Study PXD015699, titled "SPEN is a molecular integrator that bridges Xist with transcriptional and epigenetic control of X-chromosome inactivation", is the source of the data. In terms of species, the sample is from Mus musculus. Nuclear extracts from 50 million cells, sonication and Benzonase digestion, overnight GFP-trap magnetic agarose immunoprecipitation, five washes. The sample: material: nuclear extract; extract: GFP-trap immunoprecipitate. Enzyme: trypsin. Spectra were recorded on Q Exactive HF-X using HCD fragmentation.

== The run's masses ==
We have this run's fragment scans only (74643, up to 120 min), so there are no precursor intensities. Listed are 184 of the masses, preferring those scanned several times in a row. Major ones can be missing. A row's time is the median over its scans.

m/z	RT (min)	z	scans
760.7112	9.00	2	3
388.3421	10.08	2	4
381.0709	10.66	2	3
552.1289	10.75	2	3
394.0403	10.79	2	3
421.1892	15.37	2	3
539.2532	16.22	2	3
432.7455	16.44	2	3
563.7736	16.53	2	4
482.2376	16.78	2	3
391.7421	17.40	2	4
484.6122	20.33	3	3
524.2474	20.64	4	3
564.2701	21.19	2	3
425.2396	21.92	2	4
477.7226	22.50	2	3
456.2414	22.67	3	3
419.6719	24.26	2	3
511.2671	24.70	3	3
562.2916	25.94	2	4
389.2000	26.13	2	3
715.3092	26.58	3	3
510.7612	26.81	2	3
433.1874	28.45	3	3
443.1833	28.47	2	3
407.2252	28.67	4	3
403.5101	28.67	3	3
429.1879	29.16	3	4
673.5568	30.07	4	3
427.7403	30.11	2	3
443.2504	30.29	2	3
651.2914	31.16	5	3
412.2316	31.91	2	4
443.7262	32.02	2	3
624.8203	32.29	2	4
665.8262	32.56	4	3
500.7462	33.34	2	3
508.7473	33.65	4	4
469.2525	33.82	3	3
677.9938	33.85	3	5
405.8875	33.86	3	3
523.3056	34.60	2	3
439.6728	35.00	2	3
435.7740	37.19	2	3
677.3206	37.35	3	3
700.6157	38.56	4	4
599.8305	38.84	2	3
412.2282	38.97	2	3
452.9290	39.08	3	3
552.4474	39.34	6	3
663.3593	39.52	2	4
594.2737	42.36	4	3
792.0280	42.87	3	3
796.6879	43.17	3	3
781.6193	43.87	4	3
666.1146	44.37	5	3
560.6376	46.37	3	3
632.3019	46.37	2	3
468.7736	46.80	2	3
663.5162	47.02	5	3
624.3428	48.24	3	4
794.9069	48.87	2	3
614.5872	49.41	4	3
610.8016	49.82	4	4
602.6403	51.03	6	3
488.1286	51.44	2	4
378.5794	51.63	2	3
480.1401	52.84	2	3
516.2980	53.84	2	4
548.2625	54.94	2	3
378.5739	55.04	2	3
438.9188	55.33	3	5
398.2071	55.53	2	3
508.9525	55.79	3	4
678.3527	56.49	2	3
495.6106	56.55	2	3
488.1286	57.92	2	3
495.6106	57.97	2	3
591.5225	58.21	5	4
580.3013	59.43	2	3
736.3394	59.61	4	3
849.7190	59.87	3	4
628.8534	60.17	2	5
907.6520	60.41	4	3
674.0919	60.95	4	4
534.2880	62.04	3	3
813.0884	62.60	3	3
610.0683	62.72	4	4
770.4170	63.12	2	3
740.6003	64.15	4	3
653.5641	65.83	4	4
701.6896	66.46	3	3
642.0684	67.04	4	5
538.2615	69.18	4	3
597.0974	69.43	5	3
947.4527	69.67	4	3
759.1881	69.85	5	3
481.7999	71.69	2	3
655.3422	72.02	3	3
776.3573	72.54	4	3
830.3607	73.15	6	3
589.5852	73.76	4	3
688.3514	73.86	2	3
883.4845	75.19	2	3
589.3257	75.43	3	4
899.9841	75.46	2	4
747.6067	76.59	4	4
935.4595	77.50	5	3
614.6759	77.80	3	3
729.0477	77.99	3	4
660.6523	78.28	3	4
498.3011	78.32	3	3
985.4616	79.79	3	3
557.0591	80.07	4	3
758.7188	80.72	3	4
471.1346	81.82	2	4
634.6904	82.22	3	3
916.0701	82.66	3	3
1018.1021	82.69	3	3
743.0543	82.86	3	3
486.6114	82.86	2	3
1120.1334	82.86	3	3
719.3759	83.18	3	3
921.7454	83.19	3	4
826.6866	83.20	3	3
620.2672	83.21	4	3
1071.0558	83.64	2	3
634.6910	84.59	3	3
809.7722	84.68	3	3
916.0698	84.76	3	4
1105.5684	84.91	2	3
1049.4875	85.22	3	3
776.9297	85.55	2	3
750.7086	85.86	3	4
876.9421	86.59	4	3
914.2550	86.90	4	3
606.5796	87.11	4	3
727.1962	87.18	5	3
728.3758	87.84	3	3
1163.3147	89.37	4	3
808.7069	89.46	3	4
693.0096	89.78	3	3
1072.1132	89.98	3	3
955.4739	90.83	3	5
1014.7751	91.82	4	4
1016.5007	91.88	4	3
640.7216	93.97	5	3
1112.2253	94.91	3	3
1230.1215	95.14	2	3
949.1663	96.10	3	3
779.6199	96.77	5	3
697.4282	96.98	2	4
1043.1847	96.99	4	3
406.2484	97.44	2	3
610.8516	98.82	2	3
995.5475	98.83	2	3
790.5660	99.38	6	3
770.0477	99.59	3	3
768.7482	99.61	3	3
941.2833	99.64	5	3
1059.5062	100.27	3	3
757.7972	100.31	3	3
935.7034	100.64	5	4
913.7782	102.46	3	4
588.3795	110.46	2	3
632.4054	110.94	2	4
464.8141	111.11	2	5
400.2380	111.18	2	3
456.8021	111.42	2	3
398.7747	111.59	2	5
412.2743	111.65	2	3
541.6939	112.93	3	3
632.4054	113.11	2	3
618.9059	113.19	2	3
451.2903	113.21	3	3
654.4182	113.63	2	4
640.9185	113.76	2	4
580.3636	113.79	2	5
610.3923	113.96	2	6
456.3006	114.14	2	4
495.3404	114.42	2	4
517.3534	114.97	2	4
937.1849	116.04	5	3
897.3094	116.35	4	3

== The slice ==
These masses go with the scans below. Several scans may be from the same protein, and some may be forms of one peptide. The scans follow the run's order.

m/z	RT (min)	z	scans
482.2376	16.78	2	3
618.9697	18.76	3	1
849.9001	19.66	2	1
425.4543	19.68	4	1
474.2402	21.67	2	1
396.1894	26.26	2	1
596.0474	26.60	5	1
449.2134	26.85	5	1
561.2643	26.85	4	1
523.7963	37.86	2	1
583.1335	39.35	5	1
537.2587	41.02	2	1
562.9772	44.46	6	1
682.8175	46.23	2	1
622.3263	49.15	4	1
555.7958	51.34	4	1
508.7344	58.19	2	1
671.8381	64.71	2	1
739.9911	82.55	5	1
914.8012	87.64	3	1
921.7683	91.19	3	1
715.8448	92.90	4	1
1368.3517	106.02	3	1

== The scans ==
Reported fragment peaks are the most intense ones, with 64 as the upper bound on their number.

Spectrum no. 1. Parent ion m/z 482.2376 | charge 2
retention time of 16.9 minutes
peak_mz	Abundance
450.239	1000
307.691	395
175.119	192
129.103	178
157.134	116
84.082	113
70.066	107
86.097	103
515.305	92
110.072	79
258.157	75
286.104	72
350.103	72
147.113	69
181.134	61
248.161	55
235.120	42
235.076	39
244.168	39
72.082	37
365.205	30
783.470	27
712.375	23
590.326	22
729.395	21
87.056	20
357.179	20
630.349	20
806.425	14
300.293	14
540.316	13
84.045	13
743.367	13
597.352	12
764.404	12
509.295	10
Assigned peaks:
- y1, 175.12
- y4, 515.31
- y4++, 258.16
- y5++, 307.69
- y6, 729.40
- y6++, 365.21
- b2, 235.08
- b3, 350.10
- y5-NH3, 597.35
- y6-NH3, 712.38
- b3-CH4SO, 286.10
- prec-CH4SO++, 450.24
- imm. P, 70.07
- imm. V, 72.08
Best candidate: SM(+15.99)DVPSRR
Certainty: high, 98%

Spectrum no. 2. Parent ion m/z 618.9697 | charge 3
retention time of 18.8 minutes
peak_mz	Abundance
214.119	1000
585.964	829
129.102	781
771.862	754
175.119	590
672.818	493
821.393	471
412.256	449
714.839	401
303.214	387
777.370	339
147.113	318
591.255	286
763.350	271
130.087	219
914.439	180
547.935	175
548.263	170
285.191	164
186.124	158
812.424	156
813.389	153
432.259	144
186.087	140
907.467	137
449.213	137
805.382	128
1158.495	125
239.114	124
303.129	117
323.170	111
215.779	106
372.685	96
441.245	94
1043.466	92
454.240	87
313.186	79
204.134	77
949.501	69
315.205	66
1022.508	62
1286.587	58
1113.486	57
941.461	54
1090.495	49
Assigned peaks:
- y1, 175.12
- y2, 303.21
- y3, 432.26
- y6, 777.37
- y7, 914.44
- y8, 1043.47
- y9, 1158.50
- y10, 1286.59
- y12++, 714.84
- y13++, 771.86
- y14++, 821.39
- y14+++, 547.94
- b3, 214.12
- b4, 313.19
- b9, 812.42
- b10, 941.46
- y7-NH3++, 449.21
- y13-NH3++, 763.35
- a3, 186.12
- a4, 285.19
- NA internal, 186.09
Best candidate: GGVVNAAKDEHETDEKR
Certainty: high, 99%

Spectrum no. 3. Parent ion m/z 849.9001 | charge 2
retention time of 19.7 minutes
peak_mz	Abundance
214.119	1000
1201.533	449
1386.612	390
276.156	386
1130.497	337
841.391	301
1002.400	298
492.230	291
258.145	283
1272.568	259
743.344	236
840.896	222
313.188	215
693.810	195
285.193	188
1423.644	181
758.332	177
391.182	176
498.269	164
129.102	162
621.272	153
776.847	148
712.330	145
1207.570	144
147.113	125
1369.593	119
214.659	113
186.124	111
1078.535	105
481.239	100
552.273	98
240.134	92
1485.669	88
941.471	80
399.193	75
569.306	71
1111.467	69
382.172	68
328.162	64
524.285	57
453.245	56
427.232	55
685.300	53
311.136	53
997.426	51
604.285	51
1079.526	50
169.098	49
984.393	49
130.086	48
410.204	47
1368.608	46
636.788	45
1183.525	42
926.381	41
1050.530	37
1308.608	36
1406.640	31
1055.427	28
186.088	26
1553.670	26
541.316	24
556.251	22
Compared with scan 2, the neutral mass is about 156.10 Da lighter. Shared peaks include scan 2's b3, b4 and b10. Moved by the same mass: scan 2's y2 to 147.11 (y1 here), y3 to 276.16 (y2 here), y6 to 621.27 (y5 here), y7 to 758.33 (y6 here), y9 to 1002.40 (y8 here).
Assigned peaks:
- y1, 147.11
- y2, 276.16
- y3, 391.18
- y4, 492.23
- y5, 621.27
- y6, 758.33
- y8, 1002.40
- y9, 1130.50
- y10, 1201.53
- y11, 1272.57
- y11++, 636.79
- y12, 1386.61
- y12++, 693.81
- y13, 1485.67
- y13++, 743.34
- b3, 214.12
- b4, 313.19
- b5, 427.23
- b6, 498.27
- b7, 569.31
- b10, 941.47
- b11, 1078.54
- b12, 1207.57
- b12++, 604.29
- b13, 1308.61
- b14, 1423.64
- b14++, 712.33
- b15++, 776.85
- y1-H2O, 129.10
- y1-NH3, 130.09
- y2-H2O, 258.15
- y8-H2O, 984.39
- y10-H2O, 1183.53
- y12-H2O, 1368.61
- y12-NH3, 1369.59
- y12-NH3++, 685.30
- b5-NH3, 410.20
- b6-NH3, 481.24
- b7-NH3, 552.27
- a3, 186.12
- a4, 285.19
- a11, 1050.53
- prec-H2O++, 840.90
- prec-NH3++, 841.39
- NA internal, 186.09
Best candidate: GGVVNAAKDEHETDEK
Certainty: high, 99%

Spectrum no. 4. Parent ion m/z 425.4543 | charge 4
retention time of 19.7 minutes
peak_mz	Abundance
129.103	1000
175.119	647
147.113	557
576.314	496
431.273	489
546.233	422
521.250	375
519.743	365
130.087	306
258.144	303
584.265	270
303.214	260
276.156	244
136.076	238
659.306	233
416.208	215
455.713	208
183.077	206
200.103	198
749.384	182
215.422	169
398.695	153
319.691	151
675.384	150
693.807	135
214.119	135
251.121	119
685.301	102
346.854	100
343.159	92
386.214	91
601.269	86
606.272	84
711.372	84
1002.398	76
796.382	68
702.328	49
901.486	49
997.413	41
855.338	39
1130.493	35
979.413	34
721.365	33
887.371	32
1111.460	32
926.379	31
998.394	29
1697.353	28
The same neutral mass as scan 3, at another charge and at about the same time. The peaks in common include that scan's b3, y1, y2, y8, y9 and y12++.
Assigned peaks:
- y1, 147.11
- y2, 276.16
- y7, 887.37
- y8, 1002.40
- y9, 1130.49
- y10++, 601.27
- y12++, 693.81
- b3, 214.12
- y1-H2O, 129.10
- y1-NH3, 130.09
- y2-H2O, 258.14
- y12-NH3++, 685.30
Best candidate: GGVVNAAKDEHETDEK
Certainty: high, 99%

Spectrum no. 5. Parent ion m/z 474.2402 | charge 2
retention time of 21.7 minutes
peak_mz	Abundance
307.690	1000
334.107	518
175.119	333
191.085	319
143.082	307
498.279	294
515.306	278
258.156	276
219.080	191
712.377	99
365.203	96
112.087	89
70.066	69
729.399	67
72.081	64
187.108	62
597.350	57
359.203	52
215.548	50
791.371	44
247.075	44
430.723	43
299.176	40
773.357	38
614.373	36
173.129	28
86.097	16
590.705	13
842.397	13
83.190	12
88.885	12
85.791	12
Compared with scan 1, this peptide measures about 15.99 Da lighter. The peaks in common include that scan's y1, y4, y4++, y5++, y6 and y6++. Moved by the same mass: scan 1's b2 to 219.08, b3 to 334.11.
Assigned peaks:
- y1, 175.12
- y4, 515.31
- y4++, 258.16
- y5, 614.37
- y5++, 307.69
- y6, 729.40
- y6++, 365.20
- y7++, 430.72
- b2, 219.08
- b3, 334.11
- b7, 773.36
- y4-NH3, 498.28
- y5-NH3, 597.35
- y5-NH3++, 299.18
- y6-NH3, 712.38
- a2, 191.09
- MD internal, 247.08
- imm. P, 70.07
- imm. V, 72.08
- imm. R-NH3, 112.09
Best candidate: SMDVPSRR
Certainty: high, 99%

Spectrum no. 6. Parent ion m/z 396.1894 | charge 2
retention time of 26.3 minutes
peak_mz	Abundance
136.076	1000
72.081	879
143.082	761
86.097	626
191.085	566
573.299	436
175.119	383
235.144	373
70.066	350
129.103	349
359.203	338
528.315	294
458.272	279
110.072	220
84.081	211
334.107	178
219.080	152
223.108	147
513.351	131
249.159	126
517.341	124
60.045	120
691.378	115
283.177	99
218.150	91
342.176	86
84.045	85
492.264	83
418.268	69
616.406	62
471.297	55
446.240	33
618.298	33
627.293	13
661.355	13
Against scan 5, this peptide measures about 156.10 Da lighter. Recurring here: scan 5's b2, b3 and y1. Shifted by that mass: that scan's y4 to 359.20 (y3 here), y5 to 458.27 (y4 here), y6 to 573.30 (y5 here).
Assigned peaks:
- y1, 175.12
- y3, 359.20
- y4, 458.27
- y5, 573.30
- b2, 219.08
- b3, 334.11
- y3-NH3, 342.18
- a1, 60.05
- a2, 191.09
- imm. P, 70.07
- imm. V, 72.08
Best candidate: SMDVPSR
Certainty: high, 98%

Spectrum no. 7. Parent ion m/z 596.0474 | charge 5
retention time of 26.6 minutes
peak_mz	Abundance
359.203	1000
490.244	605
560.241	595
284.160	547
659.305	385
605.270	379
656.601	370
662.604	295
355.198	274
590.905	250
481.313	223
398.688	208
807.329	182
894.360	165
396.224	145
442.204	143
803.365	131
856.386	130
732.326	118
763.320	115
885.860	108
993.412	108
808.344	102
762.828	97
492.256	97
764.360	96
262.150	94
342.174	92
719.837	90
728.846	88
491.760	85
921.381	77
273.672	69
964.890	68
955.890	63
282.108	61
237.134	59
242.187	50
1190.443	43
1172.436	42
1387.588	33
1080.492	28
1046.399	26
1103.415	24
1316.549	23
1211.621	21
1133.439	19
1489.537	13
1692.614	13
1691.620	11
Assigned peaks:
- y2, 262.15
- y3, 359.20
- y4, 490.24
- y5, 605.27
- y7, 807.33
- y8, 894.36
- b5, 560.24
- b6, 659.31
- b7++, 398.69
- b8++, 442.20
- b13, 1316.55
- b14, 1387.59
- b15++, 762.83
- b17++, 885.86
- b17+++, 590.91
- b18++, 921.38
- b19++, 964.89
- b20++, 993.41
- b20+++, 662.60
- y3-NH3, 342.17
- b19-H2O++, 955.89
- VH internal, 237.13
Best candidate: NRSSDVHSSGSSDAHMDASGPSDSDMPSR
Certainty: high, 99%

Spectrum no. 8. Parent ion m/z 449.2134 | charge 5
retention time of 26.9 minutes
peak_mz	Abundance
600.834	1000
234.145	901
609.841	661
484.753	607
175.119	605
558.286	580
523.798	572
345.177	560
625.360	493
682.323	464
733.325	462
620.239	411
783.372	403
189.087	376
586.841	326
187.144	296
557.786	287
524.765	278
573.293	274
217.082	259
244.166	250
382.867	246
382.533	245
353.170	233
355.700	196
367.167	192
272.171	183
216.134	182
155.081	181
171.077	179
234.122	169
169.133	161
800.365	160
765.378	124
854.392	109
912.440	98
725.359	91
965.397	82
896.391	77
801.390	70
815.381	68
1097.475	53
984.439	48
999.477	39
Assigned peaks:
- y2, 234.15
- y9++, 524.77
- y10++, 573.29
- y10+++, 382.53
- b2, 217.08
- b5, 620.24
- b6, 733.33
- b6++, 367.17
- b7, 896.39
- b9, 1097.48
- b12++, 725.36
- b14++, 854.39
- y2-H2O, 216.13
- y3-H2O, 345.18
- b8-H2O, 965.40
- a2, 189.09
- y10+++ isotope, 382.87
Best candidate: SEEHHLYSNPVREEATESK
Certainty: high, 99%

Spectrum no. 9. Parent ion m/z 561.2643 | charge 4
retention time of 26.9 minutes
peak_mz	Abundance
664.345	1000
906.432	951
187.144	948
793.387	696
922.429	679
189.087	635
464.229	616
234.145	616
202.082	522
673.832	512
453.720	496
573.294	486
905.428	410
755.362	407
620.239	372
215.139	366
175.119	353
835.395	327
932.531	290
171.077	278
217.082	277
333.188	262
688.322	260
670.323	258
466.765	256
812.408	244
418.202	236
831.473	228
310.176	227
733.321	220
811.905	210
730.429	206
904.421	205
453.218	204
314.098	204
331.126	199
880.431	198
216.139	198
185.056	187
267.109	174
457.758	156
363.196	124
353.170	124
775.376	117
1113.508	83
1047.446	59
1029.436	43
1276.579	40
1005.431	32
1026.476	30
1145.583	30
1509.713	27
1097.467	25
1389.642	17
Same neutral mass as scan 8, in a different charge state and at about the same time. Recurring here: that scan's b2, b5, b6, b9, y2 and y10++.
Assigned peaks:
- y2, 234.15
- y4, 464.23
- y10, 1145.58
- y10++, 573.29
- y12++, 673.83
- y13, 1509.71
- y13++, 755.36
- y14++, 811.91
- y15++, 880.43
- b2, 217.08
- b5, 620.24
- b6, 733.32
- b9, 1097.47
- a2, 189.09
- y14++ isotope, 812.41
Best candidate: SEEHHLYSNPVREEATESK
Certainty: fairly high, 90%
Another precursor seems to contribute: SNEETVMSAR (2+), giving y1 175.12, b2 202.08, b3 331.13, y3 333.19, y6 664.35, y7 793.39, y8 922.43

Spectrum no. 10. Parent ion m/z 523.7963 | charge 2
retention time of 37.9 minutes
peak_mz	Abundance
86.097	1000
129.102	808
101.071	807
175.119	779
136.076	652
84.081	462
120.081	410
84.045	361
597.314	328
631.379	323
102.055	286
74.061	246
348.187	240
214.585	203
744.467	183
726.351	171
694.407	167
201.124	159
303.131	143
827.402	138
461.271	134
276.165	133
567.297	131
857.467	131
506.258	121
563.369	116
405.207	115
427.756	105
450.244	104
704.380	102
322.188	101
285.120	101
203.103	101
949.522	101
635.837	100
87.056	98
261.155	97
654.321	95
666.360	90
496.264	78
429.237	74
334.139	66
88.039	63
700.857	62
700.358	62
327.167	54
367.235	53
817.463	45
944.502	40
Assigned peaks:
- y2, 261.16
- y3, 348.19
- y4, 461.27
- y6, 631.38
- y7, 744.47
- b3, 303.13
- y1-H2O, 129.10
- y8-H2O++, 427.76
- b3-H2O, 285.12
- imm. Q-NH3, 84.05
- imm. K-NH3, 84.08
- imm. L/I, 86.10
- imm. N, 87.06
- imm. Q, 101.07
Best candidate: SSQLGIISNK
Certainty: high, 99%
Another precursor seems to contribute: TSYMFLRK (2+), giving y4 563.37, y5 694.41, y6 857.47, y7 944.50

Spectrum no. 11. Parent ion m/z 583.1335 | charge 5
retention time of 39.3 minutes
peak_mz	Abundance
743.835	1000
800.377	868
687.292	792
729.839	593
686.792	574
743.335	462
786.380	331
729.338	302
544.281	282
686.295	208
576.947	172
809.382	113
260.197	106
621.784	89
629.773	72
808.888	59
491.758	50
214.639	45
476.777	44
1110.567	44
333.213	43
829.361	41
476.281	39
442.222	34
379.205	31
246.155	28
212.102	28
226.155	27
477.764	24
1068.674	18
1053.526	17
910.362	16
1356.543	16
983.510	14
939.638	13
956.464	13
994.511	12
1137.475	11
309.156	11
Assigned peaks:
- y8, 939.64
- y9, 1068.67
- b2, 212.10
- b3, 309.16
Best candidate: NPPNQSSNERPPSLLVIETKKPPLKK
Certainty: low, 60%
Other possibilities: something unlisted [low, 40%]

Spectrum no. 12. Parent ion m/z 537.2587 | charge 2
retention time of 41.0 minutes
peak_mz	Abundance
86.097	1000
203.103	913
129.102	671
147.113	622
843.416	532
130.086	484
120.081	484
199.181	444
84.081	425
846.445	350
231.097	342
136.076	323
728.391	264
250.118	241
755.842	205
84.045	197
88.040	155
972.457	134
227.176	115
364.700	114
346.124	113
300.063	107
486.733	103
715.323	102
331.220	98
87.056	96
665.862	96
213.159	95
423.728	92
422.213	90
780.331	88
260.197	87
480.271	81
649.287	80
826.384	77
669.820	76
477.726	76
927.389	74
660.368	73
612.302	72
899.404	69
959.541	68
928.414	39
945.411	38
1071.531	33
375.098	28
Assigned peaks:
- y1, 147.11
- y5, 728.39
- y5++, 364.70
- y6, 843.42
- y6++, 422.21
- y7, 972.46
- y7++, 486.73
- b2, 231.10
- b3, 346.12
- b5, 649.29
- b6, 780.33
- b7, 927.39
- y1-H2O, 129.10
- y1-NH3, 130.09
- y6-NH3, 826.38
- y7-H2O++, 477.73
- a2, 203.10
- a7, 899.40
- imm. E-H2O, 84.05
- imm. K-NH3, 84.08
- imm. D, 88.04
- imm. F, 120.08
Best candidate: TEDFRMFK
Certainty: high, 99%

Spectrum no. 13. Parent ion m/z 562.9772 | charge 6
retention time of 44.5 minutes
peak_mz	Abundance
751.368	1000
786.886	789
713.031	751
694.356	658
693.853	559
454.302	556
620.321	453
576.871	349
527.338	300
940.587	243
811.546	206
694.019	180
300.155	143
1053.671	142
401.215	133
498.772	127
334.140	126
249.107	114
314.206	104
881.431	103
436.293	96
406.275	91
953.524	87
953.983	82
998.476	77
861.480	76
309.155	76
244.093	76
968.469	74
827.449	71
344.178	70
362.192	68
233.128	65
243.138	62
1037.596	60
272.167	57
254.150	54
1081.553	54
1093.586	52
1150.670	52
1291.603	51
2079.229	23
Assigned peaks:
- y4, 454.30
- y7, 811.55
- y7++, 406.28
- y8, 940.59
- y9, 1053.67
- y9++, 527.34
- y10++, 576.87
- b3, 334.14
- y4-H2O, 436.29
- NPP internal, 309.16
- SLL internal, 314.21
Best candidate: FADQKNPPNQSSNERPPSLLVIETKKPPLK
Certainty: low, 60%
Other possibilities: something unlisted [low, 40%]

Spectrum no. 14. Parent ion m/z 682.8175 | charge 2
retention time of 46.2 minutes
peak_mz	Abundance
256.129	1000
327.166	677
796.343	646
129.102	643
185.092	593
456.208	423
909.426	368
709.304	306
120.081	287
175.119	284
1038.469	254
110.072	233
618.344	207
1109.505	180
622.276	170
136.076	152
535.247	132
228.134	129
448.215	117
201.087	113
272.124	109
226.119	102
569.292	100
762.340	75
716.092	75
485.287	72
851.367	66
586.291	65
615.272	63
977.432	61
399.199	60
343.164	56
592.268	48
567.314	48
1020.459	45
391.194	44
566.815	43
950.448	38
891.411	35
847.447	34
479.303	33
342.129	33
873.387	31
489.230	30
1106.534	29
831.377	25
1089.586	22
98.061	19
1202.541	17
Assigned peaks:
- y1, 175.12
- y3, 391.19
- y4, 448.22
- y5, 535.25
- y6, 622.28
- y8, 796.34
- y9, 909.43
- y10, 1038.47
- y11, 1109.51
- b2, 185.09
- b3, 256.13
- b4, 327.17
- b5, 456.21
- b6, 569.29
- y9-H2O, 891.41
- y10-H2O, 1020.46
- a3, 228.13
- AE internal, 201.09
- AAE internal, 272.12
- AAAE internal, 343.16
Best candidate: (+42.01)-AAAAELSSSSGSER
Certainty: high, 99%

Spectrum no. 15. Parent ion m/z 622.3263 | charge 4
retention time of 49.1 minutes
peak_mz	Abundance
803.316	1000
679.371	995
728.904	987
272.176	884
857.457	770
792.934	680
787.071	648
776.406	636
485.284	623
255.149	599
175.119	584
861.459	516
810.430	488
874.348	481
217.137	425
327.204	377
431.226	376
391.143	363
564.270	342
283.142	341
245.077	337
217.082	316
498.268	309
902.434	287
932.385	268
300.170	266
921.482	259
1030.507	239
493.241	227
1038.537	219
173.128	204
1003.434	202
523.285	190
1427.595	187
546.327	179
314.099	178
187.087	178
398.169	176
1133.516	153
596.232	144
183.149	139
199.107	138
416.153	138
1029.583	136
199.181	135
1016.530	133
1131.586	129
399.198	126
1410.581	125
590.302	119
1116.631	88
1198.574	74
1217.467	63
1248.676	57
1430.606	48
Assigned peaks:
- y1, 175.12
- y10++, 679.37
- y11++, 728.90
- y12++, 792.93
- y13++, 857.46
- y14++, 921.48
- y16++, 1038.54
- y19++++, 590.30
- b5, 498.27
- b8, 902.43
- PGQ internal, 283.14
Best candidate: KPGQSFQEQVEHYRDKLLQR
Certainty: fairly high, 90%

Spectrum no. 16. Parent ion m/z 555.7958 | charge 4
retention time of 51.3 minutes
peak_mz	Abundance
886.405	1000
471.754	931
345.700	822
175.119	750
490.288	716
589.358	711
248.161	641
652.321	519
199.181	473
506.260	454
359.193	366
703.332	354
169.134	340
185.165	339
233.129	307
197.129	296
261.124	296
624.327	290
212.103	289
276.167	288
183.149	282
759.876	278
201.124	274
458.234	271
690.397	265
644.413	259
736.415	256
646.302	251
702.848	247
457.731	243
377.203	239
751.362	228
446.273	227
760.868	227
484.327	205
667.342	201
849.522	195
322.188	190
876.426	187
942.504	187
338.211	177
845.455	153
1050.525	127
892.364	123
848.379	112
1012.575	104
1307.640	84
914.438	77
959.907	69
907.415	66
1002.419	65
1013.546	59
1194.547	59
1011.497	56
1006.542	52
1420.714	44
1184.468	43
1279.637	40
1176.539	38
Assigned peaks:
- y2, 248.16
- y3, 377.20
- y4, 490.29
- y5, 589.36
- b2, 212.10
- b13++, 703.33
- b14++, 759.88
- y3-H2O, 359.19
- b14-NH3++, 751.36
Best candidate: NPPNQSSNERPPSLLVIETK
Certainty: fairly high, 90%

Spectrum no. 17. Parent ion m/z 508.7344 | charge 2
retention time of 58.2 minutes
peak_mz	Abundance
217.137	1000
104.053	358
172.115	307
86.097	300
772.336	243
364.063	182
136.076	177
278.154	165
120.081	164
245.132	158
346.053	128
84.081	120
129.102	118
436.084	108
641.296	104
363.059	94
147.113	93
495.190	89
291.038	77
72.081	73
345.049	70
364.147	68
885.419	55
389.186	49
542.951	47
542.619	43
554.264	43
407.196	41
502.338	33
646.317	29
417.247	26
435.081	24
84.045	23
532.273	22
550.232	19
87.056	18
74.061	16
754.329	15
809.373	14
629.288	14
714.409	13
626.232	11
Assigned peaks:
- y1, 147.11
- y2, 278.15
- y3, 407.20
- y4, 554.26
- y5, 641.30
- y6, 772.34
- y7, 885.42
- b2, 245.13
- y1-H2O, 129.10
- y3-H2O, 389.19
- y6-H2O, 754.33
- a2, 217.14
- MSFE internal, 495.19
- imm. E-H2O, 84.05
- imm. K-NH3, 84.08
- imm. L/I, 86.10
- imm. M, 104.05
- imm. F, 120.08
Best candidate: MIMSFEMK
Certainty: high, 99%

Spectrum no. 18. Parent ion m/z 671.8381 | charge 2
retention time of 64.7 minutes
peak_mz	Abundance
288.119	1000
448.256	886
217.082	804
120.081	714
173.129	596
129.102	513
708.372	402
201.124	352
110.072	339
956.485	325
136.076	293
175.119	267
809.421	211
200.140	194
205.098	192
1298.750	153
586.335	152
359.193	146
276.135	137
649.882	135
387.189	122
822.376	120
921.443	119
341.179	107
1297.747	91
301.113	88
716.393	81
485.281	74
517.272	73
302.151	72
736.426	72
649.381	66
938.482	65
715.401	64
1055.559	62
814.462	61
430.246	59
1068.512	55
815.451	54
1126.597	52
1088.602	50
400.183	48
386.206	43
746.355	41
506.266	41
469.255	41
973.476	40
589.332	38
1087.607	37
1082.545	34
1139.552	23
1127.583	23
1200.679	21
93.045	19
Assigned peaks:
- y4, 448.26
- y6, 708.37
- y7, 809.42
- y8, 956.49
- y9, 1055.56
- y10, 1126.60
- b2, 217.08
- b3, 288.12
- b4, 387.19
- y1-H2O, 129.10
- y4-H2O, 430.25
- y8-H2O, 938.48
- a4, 359.19
- GF internal, 205.10
- PGF internal, 302.15
- imm. F, 120.08
- imm. Y, 136.08
Best candidate: TDAVFTPYPGFK
Certainty: high, 99%

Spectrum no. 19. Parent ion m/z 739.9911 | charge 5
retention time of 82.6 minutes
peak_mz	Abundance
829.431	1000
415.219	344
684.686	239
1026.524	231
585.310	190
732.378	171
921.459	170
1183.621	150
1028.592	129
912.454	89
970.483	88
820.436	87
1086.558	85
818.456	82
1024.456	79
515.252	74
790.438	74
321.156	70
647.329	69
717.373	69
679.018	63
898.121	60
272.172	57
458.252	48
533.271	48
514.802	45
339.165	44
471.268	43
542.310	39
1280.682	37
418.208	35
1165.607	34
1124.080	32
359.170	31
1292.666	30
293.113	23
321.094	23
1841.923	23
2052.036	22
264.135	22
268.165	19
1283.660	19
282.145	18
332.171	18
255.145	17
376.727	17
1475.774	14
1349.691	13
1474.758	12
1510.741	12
Assigned peaks:
- y2, 272.17
- y4, 471.27
- y5, 585.31
- y6, 732.38
- y7, 829.43
- y7++, 415.22
- y10, 1086.56
- y11, 1183.62
- y12, 1280.68
- b3, 268.17
- y2-NH3, 255.15
- y11-H2O, 1165.61
- PPS-H2O internal, 264.14
- PPS internal, 282.15
- PPH internal, 332.17
- PPSG internal, 339.17
- PFN internal, 359.17
- PPPPSG internal, 533.27
- PIPPH internal, 542.31
Best candidate: AVPIPPHPIYIPPSMMEHTLPPPPSGLPFNAQPR
Certainty: fairly high, 90%

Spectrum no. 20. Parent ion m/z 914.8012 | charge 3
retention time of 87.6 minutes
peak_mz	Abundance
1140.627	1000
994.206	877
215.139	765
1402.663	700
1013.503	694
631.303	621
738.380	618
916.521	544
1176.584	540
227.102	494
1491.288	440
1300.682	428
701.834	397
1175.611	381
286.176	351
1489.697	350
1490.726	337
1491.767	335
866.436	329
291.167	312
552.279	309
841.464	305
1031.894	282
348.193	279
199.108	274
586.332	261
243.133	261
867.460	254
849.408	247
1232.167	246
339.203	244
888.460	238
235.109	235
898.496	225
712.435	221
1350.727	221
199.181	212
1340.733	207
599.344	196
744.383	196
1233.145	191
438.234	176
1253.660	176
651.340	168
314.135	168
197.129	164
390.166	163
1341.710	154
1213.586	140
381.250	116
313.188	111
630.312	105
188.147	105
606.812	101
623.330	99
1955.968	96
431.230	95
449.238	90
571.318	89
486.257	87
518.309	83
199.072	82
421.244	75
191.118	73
Assigned peaks:
- y3, 291.17
- y4, 438.23
- y5, 552.28
- y6, 651.34
- y7, 738.38
- y8, 866.44
- y9, 1013.50
- y10, 1176.58
- y12, 1402.66
- y12++, 701.83
- y13, 1489.70
- b2, 243.13
- b4, 486.26
- b5, 599.34
- b6, 712.44
- b7, 841.46
- b7++, 421.24
- b10, 1140.63
- b12, 1340.73
- y8-NH3, 849.41
- a2, 215.14
- PE-CO internal, 199.11
- PE internal, 227.10
- FS internal, 235.11
- SPE internal, 314.14
- PEY internal, 390.17
Best candidate: LEDKILELEGISPEYFQSVNFSGK
Certainty: high, 99%

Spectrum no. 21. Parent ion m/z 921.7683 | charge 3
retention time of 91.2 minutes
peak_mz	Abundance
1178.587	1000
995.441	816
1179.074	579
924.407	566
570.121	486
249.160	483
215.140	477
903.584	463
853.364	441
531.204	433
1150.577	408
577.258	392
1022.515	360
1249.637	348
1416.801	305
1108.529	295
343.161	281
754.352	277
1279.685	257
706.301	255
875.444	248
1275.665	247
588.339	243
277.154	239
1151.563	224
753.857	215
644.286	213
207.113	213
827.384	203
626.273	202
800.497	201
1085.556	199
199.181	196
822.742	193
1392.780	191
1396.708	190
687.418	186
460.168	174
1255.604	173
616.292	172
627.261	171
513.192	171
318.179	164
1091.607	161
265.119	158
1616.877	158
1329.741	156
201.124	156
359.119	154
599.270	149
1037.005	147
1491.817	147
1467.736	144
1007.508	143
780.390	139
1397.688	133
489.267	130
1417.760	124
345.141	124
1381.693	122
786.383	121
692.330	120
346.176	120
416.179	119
Assigned peaks:
- y3, 318.18
- y6, 577.26
- y7, 706.30
- y8, 853.36
- y9, 924.41
- y10, 995.44
- y11, 1108.53
- y12, 1255.60
- b10, 1085.56
- b13++, 753.86
- b14++, 827.38
- y4-NH3, 416.18
- y7-NH3++, 345.14
- b11-NH3++, 616.29
- AAAE internal, 343.16
- b13++ isotope, 754.35
Best candidate: KEDEKAAAEIYEEFLAAFEGSDGNK at M+2
Certainty: fairly high, 90%

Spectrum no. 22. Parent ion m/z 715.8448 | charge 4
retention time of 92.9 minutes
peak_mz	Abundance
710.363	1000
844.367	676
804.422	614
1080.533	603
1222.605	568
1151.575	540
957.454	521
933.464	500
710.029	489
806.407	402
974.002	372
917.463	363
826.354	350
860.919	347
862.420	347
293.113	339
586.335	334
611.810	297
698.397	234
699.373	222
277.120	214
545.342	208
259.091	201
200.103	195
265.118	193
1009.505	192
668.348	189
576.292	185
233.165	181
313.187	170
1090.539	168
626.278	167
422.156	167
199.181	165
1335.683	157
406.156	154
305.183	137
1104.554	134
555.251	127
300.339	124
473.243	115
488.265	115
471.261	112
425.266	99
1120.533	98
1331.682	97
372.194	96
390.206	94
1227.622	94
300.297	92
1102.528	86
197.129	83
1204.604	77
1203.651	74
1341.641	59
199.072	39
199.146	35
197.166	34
Assigned peaks:
- y5, 545.34
- y8, 804.42
- y9, 933.46
- y10, 1080.53
- y11, 1151.58
- y11++, 576.29
- y12, 1222.61
- y12++, 611.81
- y13, 1335.68
- y13++, 668.35
- y15++, 806.41
- b8, 844.37
- b9, 957.45
- b10, 1120.53
- y12-H2O, 1204.60
- y16-NH3++, 862.42
- b5-H2O, 555.25
- b6-H2O, 626.28
- b8-H2O, 826.35
- EE internal, 259.09
- YE-CO internal, 265.12
- EF internal, 277.12
- YE internal, 293.11
- EFL-H2O internal, 372.19
- EFL internal, 390.21
- YEE internal, 422.16
Best candidate: EDEKAAAEIYEEFLAAFEGSDGNKVK
Certainty: fairly high, 90%

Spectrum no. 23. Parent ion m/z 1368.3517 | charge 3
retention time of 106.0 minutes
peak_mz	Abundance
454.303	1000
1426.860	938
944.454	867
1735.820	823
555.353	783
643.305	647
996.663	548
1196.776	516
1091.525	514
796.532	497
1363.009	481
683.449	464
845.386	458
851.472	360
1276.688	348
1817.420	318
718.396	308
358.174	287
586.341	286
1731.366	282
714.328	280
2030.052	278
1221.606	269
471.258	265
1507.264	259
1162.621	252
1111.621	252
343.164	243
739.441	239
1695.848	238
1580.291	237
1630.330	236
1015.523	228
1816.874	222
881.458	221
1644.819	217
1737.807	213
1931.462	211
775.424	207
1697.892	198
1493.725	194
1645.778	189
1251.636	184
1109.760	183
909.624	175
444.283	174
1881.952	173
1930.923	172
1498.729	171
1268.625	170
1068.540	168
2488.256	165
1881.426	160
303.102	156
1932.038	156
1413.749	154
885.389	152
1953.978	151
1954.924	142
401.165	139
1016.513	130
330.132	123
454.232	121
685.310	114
Assigned peaks:
- y4, 454.30
- y5, 555.35
- y6, 683.45
- y7, 796.53
- y8, 909.62
- y9, 996.66
- y11, 1196.78
- y13, 1426.86
- y24++, 1276.69
- y34++, 1816.87
- y36++, 1930.92
- b3, 358.17
- b4, 471.26
- b6, 643.31
- b7, 714.33
- b4-NH3, 454.23
- b31-NH3++, 1645.78
- AEE internal, 330.13
- NDI internal, 343.16
Best candidate: KNDIGDAM(+15.99)VFCLNNAE(-18.01)AAEEIVDCITESLSILKTPLPK
Certainty: very low, 10%
Other possibilities: KNDIGDAM(+15.99)VFCLNNAEAAE(-18.01)EIVDCITESLSILKTPLPK [very low, 10%]; KNDIGDAM(+15.99)VFCLNNAEAAEE(-18.01)IVDCITESLSILKTPLPK [very low, 10%]; KNDIGDAM(+15.99)VFCLNNAEAAEEIVD(-18.01)CITESLSILKTPLPK [very low, 10%]; something unlisted [low, 60%]

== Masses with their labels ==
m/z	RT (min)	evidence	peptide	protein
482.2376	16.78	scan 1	SM(+15.99)DVPSRR	U2surp
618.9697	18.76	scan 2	GGVVNAAKDEHETDEKR	U2surp
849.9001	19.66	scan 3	GGVVNAAKDEHETDEK	U2surp
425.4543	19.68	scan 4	GGVVNAAKDEHETDEK	U2surp
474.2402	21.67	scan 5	SMDVPSRR	U2surp
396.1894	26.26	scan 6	SMDVPSR	U2surp
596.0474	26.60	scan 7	NRSSDVHSSGSSDAHMDASGPSDSDMPSR	U2surp
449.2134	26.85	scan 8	SEEHHLYSNPVREEATESK	U2surp
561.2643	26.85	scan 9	SEEHHLYSNPVREEATESK	U2surp
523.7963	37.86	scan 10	SSQLGIISNK	Smg7
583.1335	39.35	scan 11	NPPNQSSNERPPSLLVIETKKPPLKK (uncertain)	U2surp, if the peptide is right
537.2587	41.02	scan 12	TEDFRMFK	U2surp
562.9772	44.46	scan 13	FADQKNPPNQSSNERPPSLLVIETKKPPLK (uncertain)	U2surp, if the peptide is right
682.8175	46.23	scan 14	(+42.01)-AAAAELSSSSGSER	Mbip
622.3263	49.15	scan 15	KPGQSFQEQVEHYRDKLLQR	U2surp
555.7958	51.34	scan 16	NPPNQSSNERPPSLLVIETK	U2surp
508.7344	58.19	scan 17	MIMSFEMK	U2surp
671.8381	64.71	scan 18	TDAVFTPYPGFK	Mbip
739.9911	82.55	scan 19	AVPIPPHPIYIPPSMMEHTLPPPPSGLPFNAQPR	U2surp
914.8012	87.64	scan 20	LEDKILELEGISPEYFQSVNFSGK	Mbip
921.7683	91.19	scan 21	KEDEKAAAEIYEEFLAAFEGSDGNK at M+2	U2surp
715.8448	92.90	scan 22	EDEKAAAEIYEEFLAAFEGSDGNKVK	U2surp
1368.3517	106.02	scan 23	KNDIGDAM(+15.99)VFCLNNAE(-18.01)AAEEIVDCITESLSILKTPLPK (only a guess)	U2surp, if the peptide is right

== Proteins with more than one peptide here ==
- Scans 1, 2, 3, 4, 5, 6, 7, 8, 9, 12, 15, 16, 17, 19, 21 and 22: 13 peptides of U2 snRNP-associated SURP motif-containing protein (U2surp, Q6NV83). These scans cover residues 16-44, 107-133, 138-154, 169-188, 244-251, 342-349, 355-388, 491-498, 811-829 and 866-885 of its 1029 residues. Scans 11, 13 and 23 may belong here too.
- Scans 14, 18 and 20: 3 peptides of MAP3K12-binding inhibitory protein 1 (Mbip, Q99LQ1). These scans cover residues 2-15, 195-206 and 276-299 of its 341 residues.